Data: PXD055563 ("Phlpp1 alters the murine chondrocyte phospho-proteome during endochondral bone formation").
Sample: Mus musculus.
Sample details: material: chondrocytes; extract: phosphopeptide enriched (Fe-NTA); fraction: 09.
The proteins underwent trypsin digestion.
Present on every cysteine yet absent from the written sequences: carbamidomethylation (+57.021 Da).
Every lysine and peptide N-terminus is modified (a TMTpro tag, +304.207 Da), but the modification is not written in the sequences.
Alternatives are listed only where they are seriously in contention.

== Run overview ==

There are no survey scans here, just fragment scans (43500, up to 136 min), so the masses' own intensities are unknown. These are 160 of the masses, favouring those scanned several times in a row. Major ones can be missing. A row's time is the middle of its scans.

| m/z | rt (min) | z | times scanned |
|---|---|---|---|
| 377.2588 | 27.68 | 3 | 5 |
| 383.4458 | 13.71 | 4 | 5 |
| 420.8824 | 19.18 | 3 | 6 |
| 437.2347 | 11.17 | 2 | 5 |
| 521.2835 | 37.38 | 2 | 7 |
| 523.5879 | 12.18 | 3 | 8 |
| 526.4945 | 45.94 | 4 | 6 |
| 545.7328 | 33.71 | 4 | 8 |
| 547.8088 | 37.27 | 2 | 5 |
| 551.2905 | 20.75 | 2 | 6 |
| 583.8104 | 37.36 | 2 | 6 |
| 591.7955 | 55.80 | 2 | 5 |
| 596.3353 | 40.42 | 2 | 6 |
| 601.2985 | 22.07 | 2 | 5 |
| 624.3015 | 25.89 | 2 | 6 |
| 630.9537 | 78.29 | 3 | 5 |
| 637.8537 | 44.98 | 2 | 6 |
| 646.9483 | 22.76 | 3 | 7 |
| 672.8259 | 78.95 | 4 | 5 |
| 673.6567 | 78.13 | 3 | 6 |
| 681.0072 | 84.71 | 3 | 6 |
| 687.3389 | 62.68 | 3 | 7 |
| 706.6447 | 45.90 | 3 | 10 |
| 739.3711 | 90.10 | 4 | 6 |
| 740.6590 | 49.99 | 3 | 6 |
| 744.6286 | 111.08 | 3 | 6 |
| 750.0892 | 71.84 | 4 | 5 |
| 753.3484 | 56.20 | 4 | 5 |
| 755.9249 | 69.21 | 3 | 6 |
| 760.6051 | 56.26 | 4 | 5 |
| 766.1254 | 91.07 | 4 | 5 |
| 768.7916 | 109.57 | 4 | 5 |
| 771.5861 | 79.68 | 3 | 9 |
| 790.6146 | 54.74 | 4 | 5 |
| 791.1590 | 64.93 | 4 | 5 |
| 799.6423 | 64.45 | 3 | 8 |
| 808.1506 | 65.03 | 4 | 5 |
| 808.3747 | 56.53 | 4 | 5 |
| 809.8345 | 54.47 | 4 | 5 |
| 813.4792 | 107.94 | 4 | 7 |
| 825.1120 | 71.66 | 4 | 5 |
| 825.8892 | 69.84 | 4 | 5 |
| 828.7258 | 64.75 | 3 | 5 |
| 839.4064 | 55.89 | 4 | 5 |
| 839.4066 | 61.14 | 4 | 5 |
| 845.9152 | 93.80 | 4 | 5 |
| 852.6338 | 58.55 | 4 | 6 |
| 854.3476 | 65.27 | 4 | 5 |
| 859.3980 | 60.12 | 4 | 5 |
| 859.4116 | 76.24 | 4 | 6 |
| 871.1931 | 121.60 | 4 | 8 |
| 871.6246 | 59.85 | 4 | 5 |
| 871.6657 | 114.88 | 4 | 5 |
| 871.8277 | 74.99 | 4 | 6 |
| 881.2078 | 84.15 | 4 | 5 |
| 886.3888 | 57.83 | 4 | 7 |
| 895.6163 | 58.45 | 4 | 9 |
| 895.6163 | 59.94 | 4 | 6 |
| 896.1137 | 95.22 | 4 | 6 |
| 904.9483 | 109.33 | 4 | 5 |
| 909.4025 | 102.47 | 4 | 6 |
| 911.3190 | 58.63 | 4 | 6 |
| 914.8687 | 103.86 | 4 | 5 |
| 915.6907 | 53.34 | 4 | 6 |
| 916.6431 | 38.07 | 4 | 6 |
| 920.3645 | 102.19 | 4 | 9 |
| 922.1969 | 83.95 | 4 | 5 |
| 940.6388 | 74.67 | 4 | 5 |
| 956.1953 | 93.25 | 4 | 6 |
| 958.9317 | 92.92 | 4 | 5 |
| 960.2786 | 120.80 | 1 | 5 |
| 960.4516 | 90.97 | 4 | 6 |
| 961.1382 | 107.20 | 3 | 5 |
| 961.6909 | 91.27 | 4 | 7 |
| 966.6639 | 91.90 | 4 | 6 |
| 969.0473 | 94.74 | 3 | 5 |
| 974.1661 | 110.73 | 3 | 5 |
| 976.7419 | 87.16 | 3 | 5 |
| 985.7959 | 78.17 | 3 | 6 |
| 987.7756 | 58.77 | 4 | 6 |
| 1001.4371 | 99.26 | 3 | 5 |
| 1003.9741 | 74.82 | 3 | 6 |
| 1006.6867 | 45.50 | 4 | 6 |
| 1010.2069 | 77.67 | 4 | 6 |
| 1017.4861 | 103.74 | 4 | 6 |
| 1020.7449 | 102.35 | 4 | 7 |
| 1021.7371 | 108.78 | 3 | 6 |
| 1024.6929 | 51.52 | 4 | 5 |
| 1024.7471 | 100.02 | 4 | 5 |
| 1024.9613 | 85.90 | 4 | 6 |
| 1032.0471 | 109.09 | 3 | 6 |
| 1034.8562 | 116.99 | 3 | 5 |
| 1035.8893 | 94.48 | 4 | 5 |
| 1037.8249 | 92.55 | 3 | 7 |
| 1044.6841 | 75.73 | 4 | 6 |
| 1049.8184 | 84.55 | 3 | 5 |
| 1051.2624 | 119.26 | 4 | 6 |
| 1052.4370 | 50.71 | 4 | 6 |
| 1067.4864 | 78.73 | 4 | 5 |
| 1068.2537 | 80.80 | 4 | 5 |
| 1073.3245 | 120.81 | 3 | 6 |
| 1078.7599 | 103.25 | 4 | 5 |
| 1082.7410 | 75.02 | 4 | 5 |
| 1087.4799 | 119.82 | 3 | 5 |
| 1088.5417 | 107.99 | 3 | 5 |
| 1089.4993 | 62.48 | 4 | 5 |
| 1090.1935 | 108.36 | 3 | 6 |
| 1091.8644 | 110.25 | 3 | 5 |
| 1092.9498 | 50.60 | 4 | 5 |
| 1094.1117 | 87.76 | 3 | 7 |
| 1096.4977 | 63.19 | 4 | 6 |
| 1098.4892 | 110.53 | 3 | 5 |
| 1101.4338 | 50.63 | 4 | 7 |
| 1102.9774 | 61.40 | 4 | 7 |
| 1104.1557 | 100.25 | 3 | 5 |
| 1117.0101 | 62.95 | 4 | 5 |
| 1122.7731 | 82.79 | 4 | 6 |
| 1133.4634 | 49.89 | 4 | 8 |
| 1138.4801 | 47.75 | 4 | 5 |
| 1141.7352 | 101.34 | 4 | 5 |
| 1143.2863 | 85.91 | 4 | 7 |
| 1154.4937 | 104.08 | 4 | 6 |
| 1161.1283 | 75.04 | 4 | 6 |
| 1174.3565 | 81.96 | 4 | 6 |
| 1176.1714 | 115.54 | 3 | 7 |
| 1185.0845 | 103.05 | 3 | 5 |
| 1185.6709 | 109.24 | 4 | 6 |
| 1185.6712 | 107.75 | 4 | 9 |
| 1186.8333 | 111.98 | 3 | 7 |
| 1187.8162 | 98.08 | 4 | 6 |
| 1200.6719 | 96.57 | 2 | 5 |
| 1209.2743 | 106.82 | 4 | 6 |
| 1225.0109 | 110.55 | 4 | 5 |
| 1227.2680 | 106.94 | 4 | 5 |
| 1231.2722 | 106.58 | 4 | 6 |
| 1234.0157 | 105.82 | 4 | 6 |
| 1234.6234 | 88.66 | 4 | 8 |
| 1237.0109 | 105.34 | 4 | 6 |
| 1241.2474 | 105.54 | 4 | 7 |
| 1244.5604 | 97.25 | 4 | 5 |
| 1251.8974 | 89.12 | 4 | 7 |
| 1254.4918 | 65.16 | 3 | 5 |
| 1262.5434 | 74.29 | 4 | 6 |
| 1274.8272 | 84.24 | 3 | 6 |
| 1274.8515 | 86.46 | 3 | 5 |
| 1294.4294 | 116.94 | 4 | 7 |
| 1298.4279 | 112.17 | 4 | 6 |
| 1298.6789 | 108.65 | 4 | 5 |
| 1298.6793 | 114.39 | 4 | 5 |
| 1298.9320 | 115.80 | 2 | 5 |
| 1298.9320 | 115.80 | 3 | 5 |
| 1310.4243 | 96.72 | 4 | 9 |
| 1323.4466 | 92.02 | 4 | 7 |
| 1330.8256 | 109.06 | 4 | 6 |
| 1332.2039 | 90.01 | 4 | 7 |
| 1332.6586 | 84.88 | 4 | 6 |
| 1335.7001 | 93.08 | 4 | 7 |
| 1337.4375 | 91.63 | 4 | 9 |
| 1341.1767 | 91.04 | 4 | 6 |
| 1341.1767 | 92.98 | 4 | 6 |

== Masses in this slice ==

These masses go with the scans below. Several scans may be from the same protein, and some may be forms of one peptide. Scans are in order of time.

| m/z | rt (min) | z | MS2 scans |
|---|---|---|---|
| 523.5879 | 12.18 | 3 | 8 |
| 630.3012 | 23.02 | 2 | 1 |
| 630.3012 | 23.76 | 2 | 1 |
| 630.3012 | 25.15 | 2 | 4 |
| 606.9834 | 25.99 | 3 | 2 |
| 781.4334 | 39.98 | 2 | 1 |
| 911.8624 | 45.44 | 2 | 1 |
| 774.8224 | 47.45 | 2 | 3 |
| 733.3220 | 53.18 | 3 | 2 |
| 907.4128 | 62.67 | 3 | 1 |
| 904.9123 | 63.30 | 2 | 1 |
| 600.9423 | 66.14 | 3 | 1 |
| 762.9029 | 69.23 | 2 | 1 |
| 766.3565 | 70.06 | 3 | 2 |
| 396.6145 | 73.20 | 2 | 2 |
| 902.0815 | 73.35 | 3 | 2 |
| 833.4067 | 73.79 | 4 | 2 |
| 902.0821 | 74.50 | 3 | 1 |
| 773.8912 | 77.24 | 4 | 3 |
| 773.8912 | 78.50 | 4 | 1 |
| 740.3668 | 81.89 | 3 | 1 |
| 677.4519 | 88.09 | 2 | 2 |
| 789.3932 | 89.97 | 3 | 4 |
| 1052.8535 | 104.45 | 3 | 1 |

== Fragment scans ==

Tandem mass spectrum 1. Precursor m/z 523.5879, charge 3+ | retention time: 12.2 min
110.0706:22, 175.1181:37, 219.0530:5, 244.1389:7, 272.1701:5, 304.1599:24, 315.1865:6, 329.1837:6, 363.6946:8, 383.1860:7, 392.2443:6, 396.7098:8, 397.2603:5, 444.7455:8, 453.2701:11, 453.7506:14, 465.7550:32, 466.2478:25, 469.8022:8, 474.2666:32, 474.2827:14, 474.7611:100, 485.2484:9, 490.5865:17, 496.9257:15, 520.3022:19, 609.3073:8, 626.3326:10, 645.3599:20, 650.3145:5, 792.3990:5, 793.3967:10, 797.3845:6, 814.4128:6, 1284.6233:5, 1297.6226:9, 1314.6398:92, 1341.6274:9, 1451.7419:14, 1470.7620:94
Peaks accounted for: 175.1181 [y1 +R]; 304.1599 [y2 +E]; 392.2443 [b1 +S]; 520.3022 [b2 +Q]; 329.1837 [b3²⁺ +H]; 626.3326 [y5-H2O]; 814.4128 [y7-H3PO4]; 363.6946 [b4-H3PO4²⁺]; 110.0706 [imm H]
Peptide matches: {"SQHS(ph)TPSRER": "60%", "SQHSTPS(ph)RER": "25%", "SQHST(ph)PSRER": "10%"}
Localization is not certain.

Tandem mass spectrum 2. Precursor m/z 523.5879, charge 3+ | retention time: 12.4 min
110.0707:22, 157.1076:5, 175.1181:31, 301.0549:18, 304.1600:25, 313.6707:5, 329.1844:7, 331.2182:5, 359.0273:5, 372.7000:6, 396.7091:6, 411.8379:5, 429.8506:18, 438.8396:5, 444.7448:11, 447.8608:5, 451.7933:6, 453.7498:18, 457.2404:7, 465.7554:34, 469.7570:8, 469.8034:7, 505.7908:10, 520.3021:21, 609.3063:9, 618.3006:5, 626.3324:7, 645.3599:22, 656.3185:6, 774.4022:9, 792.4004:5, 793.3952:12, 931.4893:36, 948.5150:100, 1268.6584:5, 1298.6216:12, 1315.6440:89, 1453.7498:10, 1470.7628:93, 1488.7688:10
Peaks accounted for: 175.1181 [y1 +R]; 304.1600 [y2 +E]; 520.3021 [b2 +SQ]; 329.1844 [b3²⁺ +H]; 372.7000 [b4²⁺ +S]; 157.1076 [y1-H2O]; 626.3324 [y5-H3PO4]; 313.6707 [y5-H3PO4²⁺]; 110.0707 [imm H]
Peptide matches: {"SQHSTPS(ph)RER": "90%", "SQHST(ph)PSRER": "5%"}
Localization is not certain.

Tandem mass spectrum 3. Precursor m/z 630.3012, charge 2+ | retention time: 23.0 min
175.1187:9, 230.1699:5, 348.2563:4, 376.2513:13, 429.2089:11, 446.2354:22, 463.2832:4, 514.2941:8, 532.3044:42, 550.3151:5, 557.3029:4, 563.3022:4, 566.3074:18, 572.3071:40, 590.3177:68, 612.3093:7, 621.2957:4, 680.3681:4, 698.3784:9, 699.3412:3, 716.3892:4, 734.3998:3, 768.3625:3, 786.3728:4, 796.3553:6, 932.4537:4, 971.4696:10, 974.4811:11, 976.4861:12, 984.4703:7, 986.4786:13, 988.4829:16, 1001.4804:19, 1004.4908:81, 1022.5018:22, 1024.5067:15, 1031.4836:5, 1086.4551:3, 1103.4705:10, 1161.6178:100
Peaks accounted for: 175.1187 [y1 +R]; 446.2354 [y4 +PSS]; 376.2513 [b1 +A]; 463.2832 [b2 +S]; 550.3151 [b3 +S]; 429.2089 [y4-NH3]; 612.3093 [y6-H3PO4]; 699.3412 [y7-H3PO4]; 786.3728 [y8-H3PO4]; 532.3044 [b3-H2O]; 716.3892 [b5-H3PO4]; 796.3553 [b5-H2O]; 348.2563 [a1]; 621.2957 [precursor-H2O²⁺]
Peptide matches: {"ASSPS(ph)PSSR": "90%", "ASS(ph)PSPSSR": "5%"}
Localization is not certain.

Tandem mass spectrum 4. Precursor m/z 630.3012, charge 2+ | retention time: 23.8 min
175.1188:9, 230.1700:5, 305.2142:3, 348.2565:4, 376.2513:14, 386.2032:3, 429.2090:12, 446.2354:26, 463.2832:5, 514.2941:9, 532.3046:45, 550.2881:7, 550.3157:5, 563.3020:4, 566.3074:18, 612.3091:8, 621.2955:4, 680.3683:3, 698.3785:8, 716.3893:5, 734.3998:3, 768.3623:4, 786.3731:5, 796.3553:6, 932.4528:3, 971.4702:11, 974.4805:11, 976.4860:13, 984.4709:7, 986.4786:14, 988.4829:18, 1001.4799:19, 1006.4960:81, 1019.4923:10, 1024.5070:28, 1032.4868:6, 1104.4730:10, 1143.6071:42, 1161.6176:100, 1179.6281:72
Same precursor as scan 3. Shared peaks include scan 3's b1, b2, b3, y1 and y4.
Peaks accounted for: 175.1188 [y1 +R]; 446.2354 [y4 +PSS]; 376.2513 [b1 +A]; 463.2832 [b2 +S]; 550.3157 [b3 +S]; 429.2090 [y4-NH3]; 612.3091 [y6-H3PO4]; 786.3731 [y8-H3PO4]; 532.3046 [b3-H2O]; 716.3893 [b5-H3PO4]; 796.3553 [b5-H2O]; 348.2565 [a1]; 621.2955 [precursor-H2O²⁺]; 305.2142 [cleaved tag]
Peptide matches: {"ASSPS(ph)PSSR": "90%", "ASS(ph)PSPSSR": "5%"}
Localization is not certain.

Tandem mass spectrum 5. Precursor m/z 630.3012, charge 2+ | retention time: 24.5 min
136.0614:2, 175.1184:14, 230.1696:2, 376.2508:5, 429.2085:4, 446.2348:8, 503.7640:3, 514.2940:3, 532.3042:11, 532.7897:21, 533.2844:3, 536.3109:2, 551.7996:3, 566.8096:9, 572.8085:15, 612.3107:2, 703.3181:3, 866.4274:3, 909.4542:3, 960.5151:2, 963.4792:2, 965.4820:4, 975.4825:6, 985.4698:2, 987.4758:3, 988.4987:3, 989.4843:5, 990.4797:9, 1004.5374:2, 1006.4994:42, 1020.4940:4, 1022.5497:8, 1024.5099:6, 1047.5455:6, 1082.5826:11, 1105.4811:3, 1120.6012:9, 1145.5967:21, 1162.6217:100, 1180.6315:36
Peaks accounted for: 175.1184 [y1 +R]; 446.2348 [y4 +PSS]; 376.2508 [b1 +A]; 429.2085 [y4-NH3]; 612.3107 [y6-H2O]; 532.3042 [b3-H3PO4]
Peptide matches: {"ASS(ph)PSPSSR": "45%", "ASSPS(ph)PSSR": "35%", "AS(ph)SPSPSSR": "5%"}
Localization is not certain.

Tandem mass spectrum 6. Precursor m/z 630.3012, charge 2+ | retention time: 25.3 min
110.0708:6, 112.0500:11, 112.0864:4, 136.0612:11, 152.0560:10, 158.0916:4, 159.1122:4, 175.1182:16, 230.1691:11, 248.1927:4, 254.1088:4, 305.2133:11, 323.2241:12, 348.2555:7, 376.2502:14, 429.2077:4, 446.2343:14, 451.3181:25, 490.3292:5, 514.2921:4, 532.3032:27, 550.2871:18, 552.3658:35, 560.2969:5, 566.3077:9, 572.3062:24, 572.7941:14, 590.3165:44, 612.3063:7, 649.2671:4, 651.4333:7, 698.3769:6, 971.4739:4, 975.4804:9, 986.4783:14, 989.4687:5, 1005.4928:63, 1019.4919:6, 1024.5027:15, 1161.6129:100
Same precursor as scan 3, but 2 min later. A modification may sit on another residue here, which would move the fragments between the two sites. Shared peaks include scan 3's b1, y1 and y4.
Peaks accounted for: 175.1182 [y1 +R]; 446.2343 [y4 +PSS]; 376.2502 [b1 +A]; 158.0916 [y1-NH3]; 429.2077 [y4-NH3]; 612.3063 [y6-H2O]; 532.3032 [b3-H3PO4]; 348.2555 [a1]; 112.0864 [imm R-NH3]; 305.2133 [cleaved tag]
Peptide matches: {"ASS(ph)PSPSSR": "50%", "ASSPS(ph)PSSR": "40%", "AS(ph)SPSPSSR": "5%"}
Localization is not certain.

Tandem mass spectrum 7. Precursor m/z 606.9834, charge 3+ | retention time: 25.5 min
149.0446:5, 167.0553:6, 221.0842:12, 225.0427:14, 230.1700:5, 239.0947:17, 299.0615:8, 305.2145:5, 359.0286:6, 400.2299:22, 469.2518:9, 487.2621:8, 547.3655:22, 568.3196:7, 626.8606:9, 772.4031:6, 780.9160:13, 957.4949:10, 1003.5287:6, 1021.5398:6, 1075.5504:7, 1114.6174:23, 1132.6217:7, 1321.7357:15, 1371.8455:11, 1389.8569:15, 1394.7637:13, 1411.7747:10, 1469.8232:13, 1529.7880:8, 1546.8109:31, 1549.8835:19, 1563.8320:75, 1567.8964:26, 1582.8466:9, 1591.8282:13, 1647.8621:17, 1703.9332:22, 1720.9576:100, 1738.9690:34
Peaks accounted for: 1021.5398 [b6]; 1003.5287 [b6-H2O]; 1529.7880 [b11-H2O]; 305.2145 [cleaved tag]
Peptide matches: {"LEPM(ox)ETERSPGPR": "60%"}

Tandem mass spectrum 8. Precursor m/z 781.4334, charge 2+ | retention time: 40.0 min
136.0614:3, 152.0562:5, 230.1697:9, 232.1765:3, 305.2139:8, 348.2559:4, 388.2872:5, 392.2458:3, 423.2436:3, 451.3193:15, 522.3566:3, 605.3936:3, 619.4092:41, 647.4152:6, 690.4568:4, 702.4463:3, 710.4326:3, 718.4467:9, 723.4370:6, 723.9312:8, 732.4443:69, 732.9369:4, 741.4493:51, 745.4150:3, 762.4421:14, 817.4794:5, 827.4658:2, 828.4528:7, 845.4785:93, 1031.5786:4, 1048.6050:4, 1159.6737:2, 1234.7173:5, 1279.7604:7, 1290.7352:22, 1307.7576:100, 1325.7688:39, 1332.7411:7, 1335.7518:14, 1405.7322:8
Peaks accounted for: 451.3193 [y1 +K]; 522.3566 [y2 +A]; 619.4092 [y3 +P]; 392.2458 [b1 +S]; 647.4152 [b3 +VR]; 762.4421 [b4 +D]; 702.4463 [y4-H3PO4]; 817.4794 [y5-H3PO4]; 745.4150 [b4-NH3]; 845.4785 [b5-H3PO4]; 423.2436 [b5-H3PO4²⁺]; 732.4443 [precursor-H3PO4²⁺]; 305.2139 [cleaved tag]
Peptide matches: {"SVRDT(ph)PAK": "99%"}

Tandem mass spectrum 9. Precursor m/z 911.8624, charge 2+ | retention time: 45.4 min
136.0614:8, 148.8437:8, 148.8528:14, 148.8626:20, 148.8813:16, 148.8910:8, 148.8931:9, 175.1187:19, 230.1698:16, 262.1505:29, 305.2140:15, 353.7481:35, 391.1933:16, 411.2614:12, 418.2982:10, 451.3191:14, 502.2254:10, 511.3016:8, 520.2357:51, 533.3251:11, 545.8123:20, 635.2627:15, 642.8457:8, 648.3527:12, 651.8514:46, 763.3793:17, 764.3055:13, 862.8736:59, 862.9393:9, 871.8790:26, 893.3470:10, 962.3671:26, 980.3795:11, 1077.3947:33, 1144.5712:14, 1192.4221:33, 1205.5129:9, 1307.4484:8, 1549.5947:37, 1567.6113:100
Peaks accounted for: 175.1187 [y1 +R]; 262.1505 [y2 +S]; 391.1933 [y3 +E]; 520.2357 [y4 +E]; 635.2627 [y5 +D]; 764.3055 [y6 +E]; 893.3470 [y7 +E]; 418.2982 [b1 +L]; 533.3251 [b2 +D]; 648.3527 [b3 +D]; 763.3793 [b4 +D]; 502.2254 [y4-H2O]; 962.3671 [y8-H3PO4]; 1077.3947 [y9-H3PO4]; 1192.4221 [y10-H3PO4]; 1307.4484 [y11-H3PO4]; 1205.5129 [b8-H3PO4]; 862.8736 [precursor-H3PO4²⁺]; 305.2140 [cleaved tag]
Peptide matches: {"LDDDS(ph)EEDEESR": "99%"}

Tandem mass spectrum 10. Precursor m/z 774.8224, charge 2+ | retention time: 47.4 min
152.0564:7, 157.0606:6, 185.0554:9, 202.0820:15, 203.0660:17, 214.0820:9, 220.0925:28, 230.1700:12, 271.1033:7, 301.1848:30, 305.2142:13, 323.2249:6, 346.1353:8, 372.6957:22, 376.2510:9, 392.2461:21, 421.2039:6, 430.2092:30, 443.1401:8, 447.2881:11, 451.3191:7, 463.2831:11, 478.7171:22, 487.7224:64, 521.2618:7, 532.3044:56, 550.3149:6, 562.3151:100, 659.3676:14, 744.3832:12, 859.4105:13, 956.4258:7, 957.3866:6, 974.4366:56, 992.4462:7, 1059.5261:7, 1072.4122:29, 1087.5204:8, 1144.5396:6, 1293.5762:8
Peaks accounted for: 220.0925 [y2 +SN]; 392.2461 [b1 +S]; 463.2831 [b2 +A]; 957.3866 [b6]; 1072.4122 [b7 +D]; 202.0820 [y2-H2O]; 203.0660 [y2-NH3]; 346.1353 [y4-H2O]; 532.3044 [b3-H3PO4]; 744.3832 [b5-H3PO4]; 859.4105 [b6-H3PO4]; 974.4366 [b7-H3PO4]; 1087.5204 [b8-H3PO4]; 1144.5396 [b9-H3PO4]; 443.1401 [internal PDDD]; 305.2142 [cleaved tag]
Peptide matches: {"SAS(ph)PDDDLGSSN": "99%"}

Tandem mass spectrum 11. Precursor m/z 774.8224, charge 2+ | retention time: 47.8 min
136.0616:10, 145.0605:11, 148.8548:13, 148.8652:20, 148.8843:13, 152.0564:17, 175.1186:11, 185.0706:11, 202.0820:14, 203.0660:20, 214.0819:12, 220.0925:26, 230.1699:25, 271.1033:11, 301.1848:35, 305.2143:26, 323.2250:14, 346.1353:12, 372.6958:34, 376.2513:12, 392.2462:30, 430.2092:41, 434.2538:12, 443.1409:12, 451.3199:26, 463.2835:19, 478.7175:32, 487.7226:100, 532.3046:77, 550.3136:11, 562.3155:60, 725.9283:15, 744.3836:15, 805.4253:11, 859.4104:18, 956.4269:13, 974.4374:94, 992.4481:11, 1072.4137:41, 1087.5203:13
The same precursor as scan 10 and at about the same time. Recurring here: scan 10's b1, b2, b7 and y2.
Peaks accounted for: 220.0925 [y2 +SN]; 392.2462 [b1 +S]; 463.2835 [b2 +A]; 1072.4137 [b7]; 202.0820 [y2-H2O]; 203.0660 [y2-NH3]; 346.1353 [y4-H2O]; 532.3046 [b3-H3PO4]; 744.3836 [b5-H3PO4]; 859.4104 [b6-H3PO4]; 974.4374 [b7-H3PO4]; 1087.5203 [b8-H3PO4]; 443.1409 [internal PDDD]; 305.2143 [cleaved tag]
Peptide matches: {"SAS(ph)PDDDLGSSN": "99%"}

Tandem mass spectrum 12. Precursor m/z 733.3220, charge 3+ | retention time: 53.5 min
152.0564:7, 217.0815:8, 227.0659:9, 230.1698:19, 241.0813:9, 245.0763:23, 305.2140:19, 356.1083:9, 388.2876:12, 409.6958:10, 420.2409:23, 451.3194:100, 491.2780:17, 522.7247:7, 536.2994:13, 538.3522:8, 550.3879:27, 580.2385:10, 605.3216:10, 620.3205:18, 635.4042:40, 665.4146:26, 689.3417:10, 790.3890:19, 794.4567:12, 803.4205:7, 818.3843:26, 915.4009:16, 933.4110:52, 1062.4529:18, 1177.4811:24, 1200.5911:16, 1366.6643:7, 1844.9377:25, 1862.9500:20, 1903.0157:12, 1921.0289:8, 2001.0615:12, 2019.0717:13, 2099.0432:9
Peaks accounted for: 451.3194 [y1 +K]; 550.3879 [y2 +V]; 665.4146 [y3 +D]; 794.4567 [y4 +E]; 420.2409 [b1 +D]; 491.2780 [b2 +A]; 620.3205 [b3 +E]; 689.3417 [b4-H3PO4]; 818.3843 [b5-H3PO4]; 933.4110 [b6-H3PO4]; 1062.4529 [b7-H3PO4]; 1177.4811 [b8-H3PO4]; 217.0815 [internal ED-CO]; 227.0659 [internal ED-H2O]; 245.0763 [internal ED]; 305.2140 [cleaved tag]
Peptide matches: {"DAES(ph)EDEDEEDVK": "99%"}

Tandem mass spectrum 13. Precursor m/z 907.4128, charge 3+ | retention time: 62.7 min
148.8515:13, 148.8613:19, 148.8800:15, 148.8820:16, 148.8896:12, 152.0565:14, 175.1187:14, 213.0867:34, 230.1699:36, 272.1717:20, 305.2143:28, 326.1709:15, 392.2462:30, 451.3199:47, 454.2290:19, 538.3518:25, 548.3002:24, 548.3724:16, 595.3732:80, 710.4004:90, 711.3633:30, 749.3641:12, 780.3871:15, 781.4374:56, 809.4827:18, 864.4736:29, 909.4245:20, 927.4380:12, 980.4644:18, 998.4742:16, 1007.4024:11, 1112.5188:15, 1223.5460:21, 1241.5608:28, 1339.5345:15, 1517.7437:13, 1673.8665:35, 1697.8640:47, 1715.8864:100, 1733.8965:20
Peaks accounted for: 451.3199 [y1 +K]; 538.3518 [y2 +S]; 595.3732 [y3 +G]; 710.4004 [y4 +N(deam)]; 781.4374 [y5 +A]; 392.2462 [b1 +S]; 1339.5345 [b9]; 864.4736 [y6-CH4SO]; 548.3002 [b3-H2O]; 711.3633 [b4-H2O]; 927.4380 [b6-H3PO4]; 1007.4024 [b6-H2O]; 998.4742 [b7-H3PO4]; 1112.5188 [b8-H3PO4]; 1241.5608 [b9-H3PO4]; 213.0867 [internal PD]; 326.1709 [internal PDL]; 454.2290 [internal PDLQ]; 305.2143 [cleaved tag]
Peptide matches: {"SSSYS(ph)EANEPDLQM(ox)AN(deam)GSK": "90%"}

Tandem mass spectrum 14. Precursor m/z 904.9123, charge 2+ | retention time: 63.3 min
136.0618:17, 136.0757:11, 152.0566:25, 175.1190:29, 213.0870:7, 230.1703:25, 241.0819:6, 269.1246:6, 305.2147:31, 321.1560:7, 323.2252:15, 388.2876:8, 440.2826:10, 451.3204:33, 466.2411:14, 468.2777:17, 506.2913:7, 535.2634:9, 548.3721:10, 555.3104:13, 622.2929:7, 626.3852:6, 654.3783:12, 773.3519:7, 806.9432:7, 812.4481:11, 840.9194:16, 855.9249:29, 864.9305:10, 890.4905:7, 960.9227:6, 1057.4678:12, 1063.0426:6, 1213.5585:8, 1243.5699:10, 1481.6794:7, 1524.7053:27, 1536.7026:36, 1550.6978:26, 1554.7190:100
Peaks accounted for: 175.1190 [y1 +R]; 466.2411 [y4 +GAY]; 468.2777 [b1 +Y]; 555.3104 [b2 +S]; 654.3783 [b3 +V]; 812.4481 [b5 +GT]; 321.1560 [y2-NH3]; 535.2634 [y5-H3PO4]; 622.2929 [y6-H3PO4]; 1057.4678 [y10-H3PO4]; 1243.5699 [y12-H3PO4]; 440.2826 [a1]; 626.3852 [a3]; 855.9249 [precursor-H3PO4²⁺]; 136.0757 [imm Y]; 305.2147 [cleaved tag]
Peptide matches: {"YSVGTYNSS(ph)GAYR": "90%", "YSVGTYNS(ph)SGAYR": "5%"}
Localization is not certain.

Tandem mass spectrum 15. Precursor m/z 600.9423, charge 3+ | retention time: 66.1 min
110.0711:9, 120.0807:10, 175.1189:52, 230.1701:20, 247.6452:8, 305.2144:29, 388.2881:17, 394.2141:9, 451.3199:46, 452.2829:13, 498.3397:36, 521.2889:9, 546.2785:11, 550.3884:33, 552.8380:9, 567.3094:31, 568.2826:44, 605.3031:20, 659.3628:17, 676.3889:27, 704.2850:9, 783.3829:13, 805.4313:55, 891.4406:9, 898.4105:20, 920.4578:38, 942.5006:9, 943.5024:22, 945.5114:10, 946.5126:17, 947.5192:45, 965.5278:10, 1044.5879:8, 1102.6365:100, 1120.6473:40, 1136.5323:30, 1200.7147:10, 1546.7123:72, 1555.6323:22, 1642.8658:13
Peaks accounted for: 175.1189 [y1 +R]; 247.6452 [y3²⁺ +YR]; 452.2829 [b1 +F]; 567.3094 [b2 +D]; 783.3829 [b4 +TD]; 898.4105 [b5 +D]; 676.3889 [y5-H3PO4]; 805.4313 [y6-H3PO4]; 920.4578 [y7-H3PO4]; 1136.5323 [y9-H3PO4]; 568.2826 [precursor-H3PO4³⁺]; 120.0807 [imm F]; 305.2144 [cleaved tag]
Peptide matches: {"FDTDDELS(ph)YRR": "99%"}

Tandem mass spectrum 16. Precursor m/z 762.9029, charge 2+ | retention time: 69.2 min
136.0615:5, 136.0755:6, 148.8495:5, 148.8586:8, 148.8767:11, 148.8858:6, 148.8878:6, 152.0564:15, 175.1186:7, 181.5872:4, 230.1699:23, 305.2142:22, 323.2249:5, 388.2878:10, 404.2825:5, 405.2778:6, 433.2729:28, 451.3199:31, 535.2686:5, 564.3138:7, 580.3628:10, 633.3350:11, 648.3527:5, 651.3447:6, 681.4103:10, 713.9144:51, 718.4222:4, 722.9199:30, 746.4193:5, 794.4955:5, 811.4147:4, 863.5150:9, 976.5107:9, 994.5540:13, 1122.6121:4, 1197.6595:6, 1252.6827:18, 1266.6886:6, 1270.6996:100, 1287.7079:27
Peaks accounted for: 451.3199 [y1 +K]; 580.3628 [y2 +E]; 681.4103 [y3 +T]; 794.4955 [y4 +L]; 433.2729 [b1 +Q]; 564.3138 [b2 +M]; 863.5150 [y5-H3PO4]; 994.5540 [y6-H3PO4]; 633.3350 [b3-H3PO4]; 746.4193 [b4-H3PO4]; 976.5107 [b6-H3PO4]; 405.2778 [a1]; 713.9144 [precursor-H3PO4²⁺]; 305.2142 [cleaved tag]
Peptide matches: {"QMS(ph)LTEK": "99%"}

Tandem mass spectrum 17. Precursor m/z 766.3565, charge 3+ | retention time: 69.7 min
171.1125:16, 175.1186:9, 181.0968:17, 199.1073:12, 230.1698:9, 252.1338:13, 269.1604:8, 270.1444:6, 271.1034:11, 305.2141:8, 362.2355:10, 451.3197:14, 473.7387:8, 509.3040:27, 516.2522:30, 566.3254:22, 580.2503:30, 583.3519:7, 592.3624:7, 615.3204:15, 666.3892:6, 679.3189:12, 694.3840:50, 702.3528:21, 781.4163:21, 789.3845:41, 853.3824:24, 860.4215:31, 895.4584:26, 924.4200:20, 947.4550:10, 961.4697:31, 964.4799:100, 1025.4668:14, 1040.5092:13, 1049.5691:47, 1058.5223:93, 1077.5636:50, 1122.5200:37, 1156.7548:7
Peaks accounted for: 175.1186 [y1 +R]; 580.2503 [y6]; 679.3189 [y7 +V]; 853.3824 [y9 +SS]; 924.4200 [y10 +A]; 1025.4668 [y11 +T]; 1122.5200 [y12 +P]; 362.2355 [b1 +G]; 509.3040 [b2 +F]; 566.3254 [b3 +G]; 694.3840 [b4 +Q]; 781.4163 [b5 +S]; 895.4584 [b6 +N]; 516.2522 [y6-CH4SO]; 615.3204 [y7-CH4SO]; 702.3528 [y8-CH4SO]; 789.3845 [y9-CH4SO]; 860.4215 [y10-CH4SO]; 961.4697 [y11-CH4SO]; 1058.5223 [y12-CH4SO]; 964.4799 [b7-H3PO4]; 1077.5636 [b8-H3PO4]; 666.3892 [a4]; 171.1125 [internal PT-CO]; 181.0968 [internal PT-H2O]; 199.1073 [internal PT]; 252.1338 [internal PTA-H2O]; 270.1444 [internal PTA]; 305.2141 [cleaved tag]
Peptide matches: {"GFGQSNS(ph)LPTASSVGSGM(ox)GR": "99%"}

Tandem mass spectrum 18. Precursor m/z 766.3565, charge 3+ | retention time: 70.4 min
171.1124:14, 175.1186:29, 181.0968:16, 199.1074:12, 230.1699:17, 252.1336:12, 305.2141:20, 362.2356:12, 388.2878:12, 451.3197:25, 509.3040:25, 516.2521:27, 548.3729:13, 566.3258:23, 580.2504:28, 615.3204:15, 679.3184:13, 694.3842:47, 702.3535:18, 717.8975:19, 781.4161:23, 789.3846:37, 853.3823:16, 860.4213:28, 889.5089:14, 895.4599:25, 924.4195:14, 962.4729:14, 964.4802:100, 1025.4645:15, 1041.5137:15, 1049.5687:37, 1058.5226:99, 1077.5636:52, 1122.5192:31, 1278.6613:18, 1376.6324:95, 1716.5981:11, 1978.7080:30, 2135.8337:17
The same precursor as scan 17. The peaks in common include that scan's b6, y1, y6, y7, y9, y10, y11 and y12.
Peaks accounted for: 175.1186 [y1 +R]; 580.2504 [y6]; 679.3184 [y7 +V]; 853.3823 [y9 +SS]; 924.4195 [y10 +A]; 1025.4645 [y11 +T]; 1122.5192 [y12 +P]; 362.2356 [b1 +G]; 509.3040 [b2 +F]; 566.3258 [b3 +G]; 694.3842 [b4 +Q]; 781.4161 [b5 +S]; 895.4599 [b6 +N]; 516.2521 [y6-CH4SO]; 615.3204 [y7-CH4SO]; 702.3535 [y8-CH4SO]; 789.3846 [y9-CH4SO]; 860.4213 [y10-CH4SO]; 1058.5226 [y12-CH4SO]; 964.4802 [b7-H3PO4]; 1077.5636 [b8-H3PO4]; 171.1124 [internal PT-CO]; 181.0968 [internal PT-H2O]; 199.1074 [internal PT]; 305.2141 [cleaved tag]
Peptide matches: {"GFGQSNS(ph)LPTASSVGSGM(ox)GR": "99%"}

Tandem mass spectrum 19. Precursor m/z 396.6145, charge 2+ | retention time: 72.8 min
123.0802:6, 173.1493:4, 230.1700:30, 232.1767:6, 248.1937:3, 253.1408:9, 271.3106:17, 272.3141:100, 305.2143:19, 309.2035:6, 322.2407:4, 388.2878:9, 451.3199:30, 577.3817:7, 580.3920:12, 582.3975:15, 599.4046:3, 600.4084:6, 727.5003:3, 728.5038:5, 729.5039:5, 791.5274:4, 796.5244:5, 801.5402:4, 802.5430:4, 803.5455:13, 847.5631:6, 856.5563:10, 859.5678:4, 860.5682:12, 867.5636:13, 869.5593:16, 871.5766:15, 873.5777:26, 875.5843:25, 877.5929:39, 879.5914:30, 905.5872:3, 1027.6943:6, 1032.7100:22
Peaks accounted for: nothing assigned
Peptide matches: unassigned

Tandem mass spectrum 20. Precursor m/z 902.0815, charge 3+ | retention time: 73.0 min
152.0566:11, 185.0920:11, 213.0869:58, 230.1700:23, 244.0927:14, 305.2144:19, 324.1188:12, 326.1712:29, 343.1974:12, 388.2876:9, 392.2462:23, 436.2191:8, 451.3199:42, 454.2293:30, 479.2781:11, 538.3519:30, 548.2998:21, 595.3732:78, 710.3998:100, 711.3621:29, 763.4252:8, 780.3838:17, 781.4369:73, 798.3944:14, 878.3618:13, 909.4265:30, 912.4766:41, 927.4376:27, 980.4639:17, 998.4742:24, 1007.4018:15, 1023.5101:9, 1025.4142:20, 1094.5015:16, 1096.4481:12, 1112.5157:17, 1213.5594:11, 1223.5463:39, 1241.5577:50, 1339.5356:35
Relative to scan 13, the neutral mass is about 15.99 Da lighter. Shared peaks include that scan's b1, b9, y1, y2, y3, y4 and y5.
Peaks accounted for: 451.3199 [y1 +K]; 538.3519 [y2 +S]; 595.3732 [y3 +G]; 710.3998 [y4 +N(deam)]; 781.4369 [y5 +A]; 912.4766 [y6 +M]; 392.2462 [b1 +S]; 479.2781 [b2 +S]; 1025.4142 [b6]; 1096.4481 [b7 +A]; 1339.5356 [b9 +NE]; 763.4252 [y5-H2O]; 1023.5101 [y7-NH3]; 548.2998 [b3-H2O]; 711.3621 [b4-H2O]; 798.3944 [b5-H3PO4]; 878.3618 [b5-H2O]; 927.4376 [b6-H3PO4]; 1007.4018 [b6-H2O]; 998.4742 [b7-H3PO4]; 1112.5157 [b8-H3PO4]; 1241.5577 [b9-H3PO4]; 185.0920 [internal PD-CO]; 213.0869 [internal PD]; 244.0927 [internal NE]; 326.1712 [internal PDL]; 454.2293 [internal PDLQ]; 305.2144 [cleaved tag]
Peptide matches: {"SSSYS(ph)EANEPDLQMAN(deam)GSK": "90%"}

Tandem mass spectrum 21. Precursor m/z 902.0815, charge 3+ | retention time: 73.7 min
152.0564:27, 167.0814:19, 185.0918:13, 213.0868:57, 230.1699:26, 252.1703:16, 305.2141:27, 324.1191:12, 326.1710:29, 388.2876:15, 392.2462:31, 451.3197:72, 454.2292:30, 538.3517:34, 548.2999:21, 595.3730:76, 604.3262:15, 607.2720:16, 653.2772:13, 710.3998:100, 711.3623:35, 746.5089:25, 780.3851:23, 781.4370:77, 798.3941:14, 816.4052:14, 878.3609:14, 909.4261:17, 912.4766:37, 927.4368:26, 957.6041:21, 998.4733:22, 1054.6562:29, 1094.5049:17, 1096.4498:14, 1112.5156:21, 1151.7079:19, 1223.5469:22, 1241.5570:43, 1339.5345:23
Same precursor as scan 20. A modification may sit on another residue here, which would move the fragments between the two sites. Shared peaks include scan 20's b7, b9, y1, y2, y3, y4, y5 and y6.
Peaks accounted for: 451.3197 [y1 +K]; 538.3517 [y2 +S]; 595.3730 [y3 +G]; 710.3998 [y4 +N(deam)]; 781.4370 [y5 +A]; 912.4766 [y6 +M]; 392.2462 [b1 +S]; 1096.4498 [b7]; 1339.5345 [b9 +NE]; 548.2999 [b3-H3PO4]; 711.3623 [b4-H3PO4]; 798.3941 [b5-H3PO4]; 878.3609 [b5-H2O]; 927.4368 [b6-H3PO4]; 998.4733 [b7-H3PO4]; 1112.5156 [b8-H3PO4]; 1241.5570 [b9-H3PO4]; 185.0918 [internal PD-CO]; 213.0868 [internal PD]; 326.1710 [internal PDL]; 454.2292 [internal PDLQ]; 305.2141 [cleaved tag]
Peptide matches: {"SSS(ph)YSEANEPDLQMAN(deam)GSK": "90%"}

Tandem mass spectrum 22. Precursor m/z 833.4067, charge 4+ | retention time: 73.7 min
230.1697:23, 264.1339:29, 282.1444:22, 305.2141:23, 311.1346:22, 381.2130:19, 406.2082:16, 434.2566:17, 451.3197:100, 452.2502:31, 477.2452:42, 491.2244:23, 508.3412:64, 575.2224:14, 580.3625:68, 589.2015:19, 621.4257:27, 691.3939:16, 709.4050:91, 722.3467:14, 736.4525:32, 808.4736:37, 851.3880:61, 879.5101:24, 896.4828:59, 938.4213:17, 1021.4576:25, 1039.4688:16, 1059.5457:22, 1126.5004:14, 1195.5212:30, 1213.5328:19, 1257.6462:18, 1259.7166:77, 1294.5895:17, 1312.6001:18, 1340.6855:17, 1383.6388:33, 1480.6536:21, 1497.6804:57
Peaks accounted for: 451.3197 [y1 +K]; 580.3625 [y2 +E]; 709.4050 [y3 +E]; 808.4736 [y4 +V]; 879.5101 [y5 +A]; 1259.7166 [y9]; 1059.5457 [y18²⁺]; 434.2566 [b1 +E]; 722.3467 [b3 +CQ]; 851.3880 [b4 +E]; 938.4213 [b5 +S]; 1039.4688 [b6 +T]; 1126.5004 [b7 +S]; 1213.5328 [b8 +S]; 1312.6001 [b9 +V]; 1383.6388 [b10 +A]; 1497.6804 [b11 +N]; 691.3939 [y3-H2O]; 1021.4576 [b6-H2O]; 1195.5212 [b8-H2O]; 1294.5895 [b9-H2O]; 1480.6536 [b11-NH3]; 264.1339 [internal PPS-H2O]; 282.1444 [internal PPS]; 381.2130 [internal PPSV]; 452.2502 [internal PPSVA]; 575.2224 [internal PS(ph)PAAA]; 305.2141 [cleaved tag]
Peptide matches: {"ECQESTSSVANPS(ph)PAAAPPSVAVEEK": "98%"}

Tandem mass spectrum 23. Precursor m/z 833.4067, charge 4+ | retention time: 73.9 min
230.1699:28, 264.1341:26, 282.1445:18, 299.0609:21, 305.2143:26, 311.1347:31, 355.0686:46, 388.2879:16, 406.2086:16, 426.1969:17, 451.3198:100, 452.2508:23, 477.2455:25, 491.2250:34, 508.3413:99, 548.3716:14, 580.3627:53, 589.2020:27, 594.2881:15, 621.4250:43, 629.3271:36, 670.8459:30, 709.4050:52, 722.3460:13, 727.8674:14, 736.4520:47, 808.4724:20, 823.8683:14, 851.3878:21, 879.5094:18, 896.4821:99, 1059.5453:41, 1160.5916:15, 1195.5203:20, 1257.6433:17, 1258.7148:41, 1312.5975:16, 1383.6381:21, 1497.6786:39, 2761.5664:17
Same precursor as scan 22 and at about the same time. The peaks in common include scan 22's b10, b11, y1, y2, y3, y4, y5 and y18²⁺.
Peaks accounted for: 451.3198 [y1 +K]; 580.3627 [y2 +E]; 709.4050 [y3 +E]; 808.4724 [y4 +V]; 879.5094 [y5 +A]; 1059.5453 [y18²⁺]; 594.2881 [b2 +EC]; 722.3460 [b3 +Q]; 851.3878 [b4 +E]; 1312.5975 [b9]; 1383.6381 [b10 +A]; 1497.6786 [b11 +N]; 1195.5203 [b8-H2O]; 264.1341 [internal PPS-H2O]; 282.1445 [internal PPS]; 452.2508 [internal PPSVA]; 305.2143 [cleaved tag]
Peptide matches: {"ECQESTSSVANPS(ph)PAAAPPSVAVEEK": "65%", "ECQESTSSVANPSPAAAPPS(ph)VAVEEK": "25%"}
Localization is not certain.

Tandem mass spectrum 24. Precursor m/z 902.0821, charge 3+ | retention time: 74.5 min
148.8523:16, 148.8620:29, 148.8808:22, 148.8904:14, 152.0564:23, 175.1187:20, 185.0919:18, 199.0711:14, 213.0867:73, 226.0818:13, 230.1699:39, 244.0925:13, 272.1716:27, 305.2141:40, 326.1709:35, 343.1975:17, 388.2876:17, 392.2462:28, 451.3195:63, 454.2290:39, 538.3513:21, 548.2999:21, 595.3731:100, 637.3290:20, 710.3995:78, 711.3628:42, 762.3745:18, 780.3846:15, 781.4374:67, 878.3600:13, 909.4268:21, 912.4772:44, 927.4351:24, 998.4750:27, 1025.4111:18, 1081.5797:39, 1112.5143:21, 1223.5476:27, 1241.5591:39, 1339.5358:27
Same precursor as scan 20, but 2 min later. A modification may sit on another residue here, which would move the fragments between the two sites. The peaks in common include scan 20's b6, b9, y1, y2, y3, y4, y5 and y6.
Peaks accounted for: 451.3195 [y1 +K]; 538.3513 [y2 +S]; 595.3731 [y3 +G]; 710.3995 [y4 +N(deam)]; 781.4374 [y5 +A]; 912.4772 [y6 +M]; 392.2462 [b1 +S]; 1025.4111 [b6]; 1339.5358 [b9 +ANE]; 548.2999 [b3-H3PO4]; 711.3628 [b4-H3PO4]; 878.3600 [b5-H2O]; 927.4351 [b6-H3PO4]; 998.4750 [b7-H3PO4]; 1112.5143 [b8-H3PO4]; 1241.5591 [b9-H3PO4]; 185.0919 [internal PD-CO]; 213.0867 [internal PD]; 226.0818 [internal NE-H2O]; 244.0925 [internal NE]; 326.1709 [internal PDL]; 454.2290 [internal PDLQ]; 305.2141 [cleaved tag]
Peptide matches: {"SSS(ph)YSEANEPDLQMAN(deam)GSK": "90%"}

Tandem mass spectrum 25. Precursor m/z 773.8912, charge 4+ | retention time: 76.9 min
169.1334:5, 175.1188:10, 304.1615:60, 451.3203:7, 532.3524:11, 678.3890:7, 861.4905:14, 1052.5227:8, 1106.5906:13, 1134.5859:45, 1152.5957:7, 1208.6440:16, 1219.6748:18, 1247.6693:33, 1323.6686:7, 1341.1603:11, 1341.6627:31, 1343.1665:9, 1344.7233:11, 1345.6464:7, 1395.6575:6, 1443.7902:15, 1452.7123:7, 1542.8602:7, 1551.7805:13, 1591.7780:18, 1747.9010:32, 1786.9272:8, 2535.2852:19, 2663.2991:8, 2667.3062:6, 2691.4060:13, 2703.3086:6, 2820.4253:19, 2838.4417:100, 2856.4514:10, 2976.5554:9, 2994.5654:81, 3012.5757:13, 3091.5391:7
Peaks accounted for: 175.1188 [y1 +R]; 304.1615 [y2 +E]; 1208.6440 [y7]; 1323.6686 [y8 +D]; 1452.7123 [y9 +E]; 1551.7805 [y10 +V]; 1747.9010 [y12 +PV]; 532.3524 [b2 +AR]; 1345.6464 [b9]; 678.3890 [b3-NH3]; 861.4905 [b5-H2O]; 1134.5859 [b8-H3PO4]; 1247.6693 [b9-H3PO4]; 1344.7233 [b10-H3PO4]; 1443.7902 [b11-H3PO4]; 1542.8602 [b12-H3PO4]; 1786.9272 [b14-H3PO4]; 2691.4060 [b19-H3PO4]
Peptide matches: {"ARYPSGS(ph)EIPVVEDEEKVDER": "50%", "ARYPS(ph)GSEIPVVEDEEKVDER": "50%"}
Localization is not certain.

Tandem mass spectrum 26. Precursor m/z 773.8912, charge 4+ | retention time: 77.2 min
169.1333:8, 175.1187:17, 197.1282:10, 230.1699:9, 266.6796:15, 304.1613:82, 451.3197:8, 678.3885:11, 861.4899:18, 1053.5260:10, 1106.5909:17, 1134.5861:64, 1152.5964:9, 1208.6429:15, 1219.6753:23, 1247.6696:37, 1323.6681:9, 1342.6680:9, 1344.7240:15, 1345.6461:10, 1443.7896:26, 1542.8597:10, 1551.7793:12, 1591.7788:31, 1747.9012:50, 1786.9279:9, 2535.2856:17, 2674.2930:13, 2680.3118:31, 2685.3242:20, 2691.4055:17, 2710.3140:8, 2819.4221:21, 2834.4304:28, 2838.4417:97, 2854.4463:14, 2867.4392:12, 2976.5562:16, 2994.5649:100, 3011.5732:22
Peaks accounted for: 175.1187 [y1 +R]; 304.1613 [y2 +E]; 1208.6429 [y7]; 1323.6681 [y8 +D]; 1551.7793 [y10 +VE]; 1747.9012 [y12 +PV]; 266.6796 [b2²⁺ +AR]; 1345.6461 [b9]; 678.3885 [b3-NH3]; 861.4899 [b5-H2O]; 1134.5861 [b8-H3PO4]; 1247.6696 [b9-H3PO4]; 1344.7240 [b10-H3PO4]; 1443.7896 [b11-H3PO4]; 1542.8597 [b12-H3PO4]; 1786.9279 [b14-H3PO4]; 2691.4055 [b19-H3PO4]; 169.1333 [internal PV-CO]; 197.1282 [internal PV]
Peptide matches: {"ARYPSGS(ph)EIPVVEDEEKVDER": "50%", "ARYPS(ph)GSEIPVVEDEEKVDER": "50%"}
Localization is not certain.

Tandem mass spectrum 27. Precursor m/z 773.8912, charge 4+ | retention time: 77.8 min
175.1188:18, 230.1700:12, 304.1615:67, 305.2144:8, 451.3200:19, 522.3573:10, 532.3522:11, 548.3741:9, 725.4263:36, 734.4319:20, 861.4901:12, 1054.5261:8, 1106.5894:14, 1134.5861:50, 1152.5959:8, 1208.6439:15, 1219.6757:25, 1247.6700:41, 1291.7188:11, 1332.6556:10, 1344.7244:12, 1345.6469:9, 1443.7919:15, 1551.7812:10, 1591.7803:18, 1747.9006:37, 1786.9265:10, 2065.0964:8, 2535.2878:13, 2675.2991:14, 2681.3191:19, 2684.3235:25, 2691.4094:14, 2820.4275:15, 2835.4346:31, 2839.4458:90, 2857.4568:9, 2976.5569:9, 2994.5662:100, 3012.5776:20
Peaks accounted for: 175.1188 [y1 +R]; 304.1615 [y2 +E]; 1208.6439 [y7]; 1551.7812 [y10 +VED]; 1747.9006 [y12 +PV]; 532.3522 [b2 +AR]; 1345.6469 [b9]; 861.4901 [b5-H2O]; 1134.5861 [b8-H3PO4]; 1247.6700 [b9-H3PO4]; 1344.7244 [b10-H3PO4]; 1443.7919 [b11-H3PO4]; 1786.9265 [b14-H3PO4]; 2691.4094 [b19-H3PO4]; 305.2144 [cleaved tag]
Peptide matches: {"ARYPSGS(ph)EIPVVEDEEKVDER": "45%", "ARYPS(ph)GSEIPVVEDEEKVDER": "45%"}
Localization is not certain.

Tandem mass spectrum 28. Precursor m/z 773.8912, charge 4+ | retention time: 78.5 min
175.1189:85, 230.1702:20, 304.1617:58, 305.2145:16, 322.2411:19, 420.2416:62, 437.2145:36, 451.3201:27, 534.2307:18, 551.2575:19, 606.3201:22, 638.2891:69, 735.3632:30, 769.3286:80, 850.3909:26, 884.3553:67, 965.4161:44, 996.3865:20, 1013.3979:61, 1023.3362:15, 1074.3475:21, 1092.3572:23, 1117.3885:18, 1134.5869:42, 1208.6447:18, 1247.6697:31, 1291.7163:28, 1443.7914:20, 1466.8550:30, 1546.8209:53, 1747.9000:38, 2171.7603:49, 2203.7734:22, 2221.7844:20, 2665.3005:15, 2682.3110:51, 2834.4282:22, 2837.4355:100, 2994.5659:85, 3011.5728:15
Peaks accounted for: 175.1189 [y1 +R]; 304.1617 [y2 +E]; 1208.6447 [y7]; 1747.9000 [y12]; 1134.5869 [b8-H3PO4]; 1247.6697 [b9-H3PO4]; 1443.7914 [b11-H3PO4]; 305.2145 [cleaved tag]
Peptide matches: {"ARYPS(ph)GSEIPVVEDEEKVDER": "45%", "ARYPSGS(ph)EIPVVEDEEKVDER": "40%"}
Localization is not certain.

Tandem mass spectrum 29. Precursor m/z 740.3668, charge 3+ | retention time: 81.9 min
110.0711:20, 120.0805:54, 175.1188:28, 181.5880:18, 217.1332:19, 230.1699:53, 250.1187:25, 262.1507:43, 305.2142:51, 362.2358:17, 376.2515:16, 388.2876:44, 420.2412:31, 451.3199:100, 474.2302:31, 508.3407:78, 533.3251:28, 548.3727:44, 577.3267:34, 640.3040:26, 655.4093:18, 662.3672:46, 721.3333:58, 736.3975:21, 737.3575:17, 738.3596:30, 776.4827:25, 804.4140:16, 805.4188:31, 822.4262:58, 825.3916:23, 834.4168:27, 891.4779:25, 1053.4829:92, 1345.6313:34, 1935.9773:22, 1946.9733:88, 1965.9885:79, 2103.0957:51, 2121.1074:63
Peaks accounted for: nothing assigned
Peptide matches: unidentified

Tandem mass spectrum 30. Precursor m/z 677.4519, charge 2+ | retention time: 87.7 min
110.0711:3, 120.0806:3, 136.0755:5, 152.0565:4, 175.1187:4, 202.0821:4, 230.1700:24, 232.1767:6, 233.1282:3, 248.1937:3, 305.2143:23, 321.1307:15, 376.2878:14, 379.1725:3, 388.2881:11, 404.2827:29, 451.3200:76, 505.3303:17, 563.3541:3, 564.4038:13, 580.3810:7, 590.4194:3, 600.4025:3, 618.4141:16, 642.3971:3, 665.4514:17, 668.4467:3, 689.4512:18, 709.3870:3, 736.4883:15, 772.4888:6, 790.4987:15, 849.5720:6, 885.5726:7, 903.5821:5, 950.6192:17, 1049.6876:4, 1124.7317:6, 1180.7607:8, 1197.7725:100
Peaks accounted for: 451.3200 [y1 +K]; 564.4038 [y2 +L]; 665.4514 [y3 +T]; 736.4883 [y4 +A]; 849.5720 [y5 +L]; 950.6192 [y6 +T]; 404.2827 [b1 +V]; 505.3303 [b2 +T]; 618.4141 [b3 +L]; 689.4512 [b4 +A]; 790.4987 [b5 +T]; 903.5821 [b6 +L]; 600.4025 [b3-H2O]; 772.4888 [b5-H2O]; 885.5726 [b6-H2O]; 376.2878 [a1]; 590.4194 [a3]; 668.4467 [precursor-H2O²⁺]; 305.2143 [cleaved tag]
Peptide matches: {"VTLATLK": "99%"}

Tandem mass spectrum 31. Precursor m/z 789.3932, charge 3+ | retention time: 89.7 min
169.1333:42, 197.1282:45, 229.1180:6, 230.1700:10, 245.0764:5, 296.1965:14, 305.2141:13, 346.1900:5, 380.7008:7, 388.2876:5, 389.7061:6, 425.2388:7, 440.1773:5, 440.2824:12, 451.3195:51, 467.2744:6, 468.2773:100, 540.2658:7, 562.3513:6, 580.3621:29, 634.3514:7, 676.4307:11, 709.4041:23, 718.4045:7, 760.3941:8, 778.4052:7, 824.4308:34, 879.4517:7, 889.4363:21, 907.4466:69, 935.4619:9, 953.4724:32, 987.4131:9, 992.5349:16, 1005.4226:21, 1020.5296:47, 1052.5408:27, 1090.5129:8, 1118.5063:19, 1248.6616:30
Peaks accounted for: 451.3195 [y1 +K]; 580.3621 [y2 +E]; 709.4041 [y3 +E]; 824.4308 [y4 +D]; 953.4724 [y5 +E]; 1052.5408 [y6 +V]; 1248.6616 [y8 +PV]; 468.2773 [b1 +Y]; 1005.4226 [b6]; 1118.5063 [b7 +I]; 562.3513 [y2-H2O]; 935.4619 [y5-H2O]; 634.3514 [b3-H3PO4]; 778.4052 [b5-H3PO4]; 907.4466 [b6-H3PO4]; 987.4131 [b6-H2O]; 1020.5296 [b7-H3PO4]; 440.2824 [a1]; 1090.5129 [a7]; 169.1333 [internal PV-CO]; 197.1282 [internal PV]; 229.1180 [internal VE]; 245.0764 [internal ED]; 296.1965 [internal PVV]; 425.2388 [internal PVVE]; 540.2658 [internal PVVED]; 305.2141 [cleaved tag]
Peptide matches: {"YPS(ph)GSEIPVVEDEEK": "95%"}

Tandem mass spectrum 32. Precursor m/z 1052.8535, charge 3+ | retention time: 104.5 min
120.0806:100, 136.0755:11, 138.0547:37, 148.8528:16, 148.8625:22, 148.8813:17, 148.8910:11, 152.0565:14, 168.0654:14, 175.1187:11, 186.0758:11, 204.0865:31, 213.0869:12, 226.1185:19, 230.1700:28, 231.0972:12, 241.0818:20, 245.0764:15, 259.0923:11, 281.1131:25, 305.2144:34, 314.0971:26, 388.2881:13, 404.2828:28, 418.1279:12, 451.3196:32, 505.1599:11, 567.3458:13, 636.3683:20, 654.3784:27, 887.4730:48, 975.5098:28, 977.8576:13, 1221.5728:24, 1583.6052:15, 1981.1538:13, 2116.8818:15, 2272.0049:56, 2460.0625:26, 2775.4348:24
Peaks accounted for: nothing assigned
Peptide matches: no confident match

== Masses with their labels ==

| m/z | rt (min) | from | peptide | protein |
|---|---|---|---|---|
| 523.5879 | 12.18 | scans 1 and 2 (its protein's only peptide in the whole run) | SQHSTPS(ph)RER (site uncertain) | Map3k20 (rests on one peptide) |
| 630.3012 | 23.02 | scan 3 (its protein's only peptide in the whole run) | ASSPS(ph)PSSR (site uncertain) | Kif18b (rests on one peptide) |
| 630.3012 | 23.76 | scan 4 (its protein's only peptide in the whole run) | ASSPS(ph)PSSR (site uncertain) | Kif18b (rests on one peptide) |
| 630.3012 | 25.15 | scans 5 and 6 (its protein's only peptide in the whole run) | ASS(ph)PSPSSR (site uncertain) | Kif18b (rests on one peptide) |
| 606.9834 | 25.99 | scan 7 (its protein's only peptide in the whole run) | LEPM(ox)ETERSPGPR (uncertain) | Znf263, if the peptide is right (rests on one peptide) |
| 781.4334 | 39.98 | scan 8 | SVRDT(ph)PAK | Npm1 |
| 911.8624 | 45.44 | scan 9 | LDDDS(ph)EEDEESR | Sfswap |
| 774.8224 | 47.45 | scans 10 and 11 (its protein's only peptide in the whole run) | SAS(ph)PDDDLGSSN | Smap (rests on one peptide) |
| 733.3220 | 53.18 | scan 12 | DAES(ph)EDEDEEDVK | Npm1 |
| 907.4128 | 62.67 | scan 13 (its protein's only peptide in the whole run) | SSSYS(ph)EANEPDLQM(ox)AN(deam)GSK | Dab2ip (rests on one peptide) |
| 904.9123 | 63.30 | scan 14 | YSVGTYNSS(ph)GAYR (site uncertain) | Myo10 |
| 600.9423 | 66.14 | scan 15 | FDTDDELS(ph)YRR | Myo10 |
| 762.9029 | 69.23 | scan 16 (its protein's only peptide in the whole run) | QMS(ph)LTEK | Dab2ip (rests on one peptide) |
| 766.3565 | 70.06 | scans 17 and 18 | GFGQSNS(ph)LPTASSVGSGM(ox)GR | Samd4a |
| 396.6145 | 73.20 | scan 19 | unassigned | - |
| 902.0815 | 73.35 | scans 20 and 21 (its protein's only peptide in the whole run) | SSSYS(ph)EANEPDLQMAN(deam)GSK | Dab2ip (rests on one peptide) |
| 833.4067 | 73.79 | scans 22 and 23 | ECQESTSSVANPS(ph)PAAAPPSVAVEEK | Sfswap |
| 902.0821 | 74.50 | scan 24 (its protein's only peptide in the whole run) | SSS(ph)YSEANEPDLQMAN(deam)GSK | Dab2ip (rests on one peptide) |
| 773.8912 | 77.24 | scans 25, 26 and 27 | ARYPSGS(ph)EIPVVEDEEKVDER (site uncertain) | a variant or close relative of Svil |
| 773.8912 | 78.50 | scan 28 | ARYPS(ph)GSEIPVVEDEEKVDER (site uncertain) | a variant or close relative of Svil |
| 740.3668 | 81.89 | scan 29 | unassigned | - |
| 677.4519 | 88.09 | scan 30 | VTLATLK | Npm1 |
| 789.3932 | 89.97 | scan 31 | YPS(ph)GSEIPVVEDEEK | Svil |
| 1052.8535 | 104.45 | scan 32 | unassigned | - |

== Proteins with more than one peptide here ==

- Scans 8, 12 and 30: 3 peptides of Nucleophosmin (Npm1, Q61937). These scans cover residues 74-80, 122-134 and 194-201 of its 292 residues.
- Scans 9, 22 and 23: 2 peptides of Splicing factor, suppressor of white-apricot homolog (Sfswap, Q3USH5). These scans cover residues 597-634 of its 945 residues.
- Scans 13, 16, 20, 21 and 24: 2 peptides of Disabled homolog 2-interacting protein (Dab2ip, Q3UHC7). These scans cover residues 726-744 and 893-899 of its 1189 residues.
- Scans 14 and 15: 2 peptides of Unconventional myosin-X (Myo10, F8VQB6). These scans cover residues 1127-1139 and 1160-1170 of its 2062 residues.
- Scans 25, 26, 27, 28 and 31: 2 peptides of Supervillin (Svil, Q8K4L3) or of its close relatives.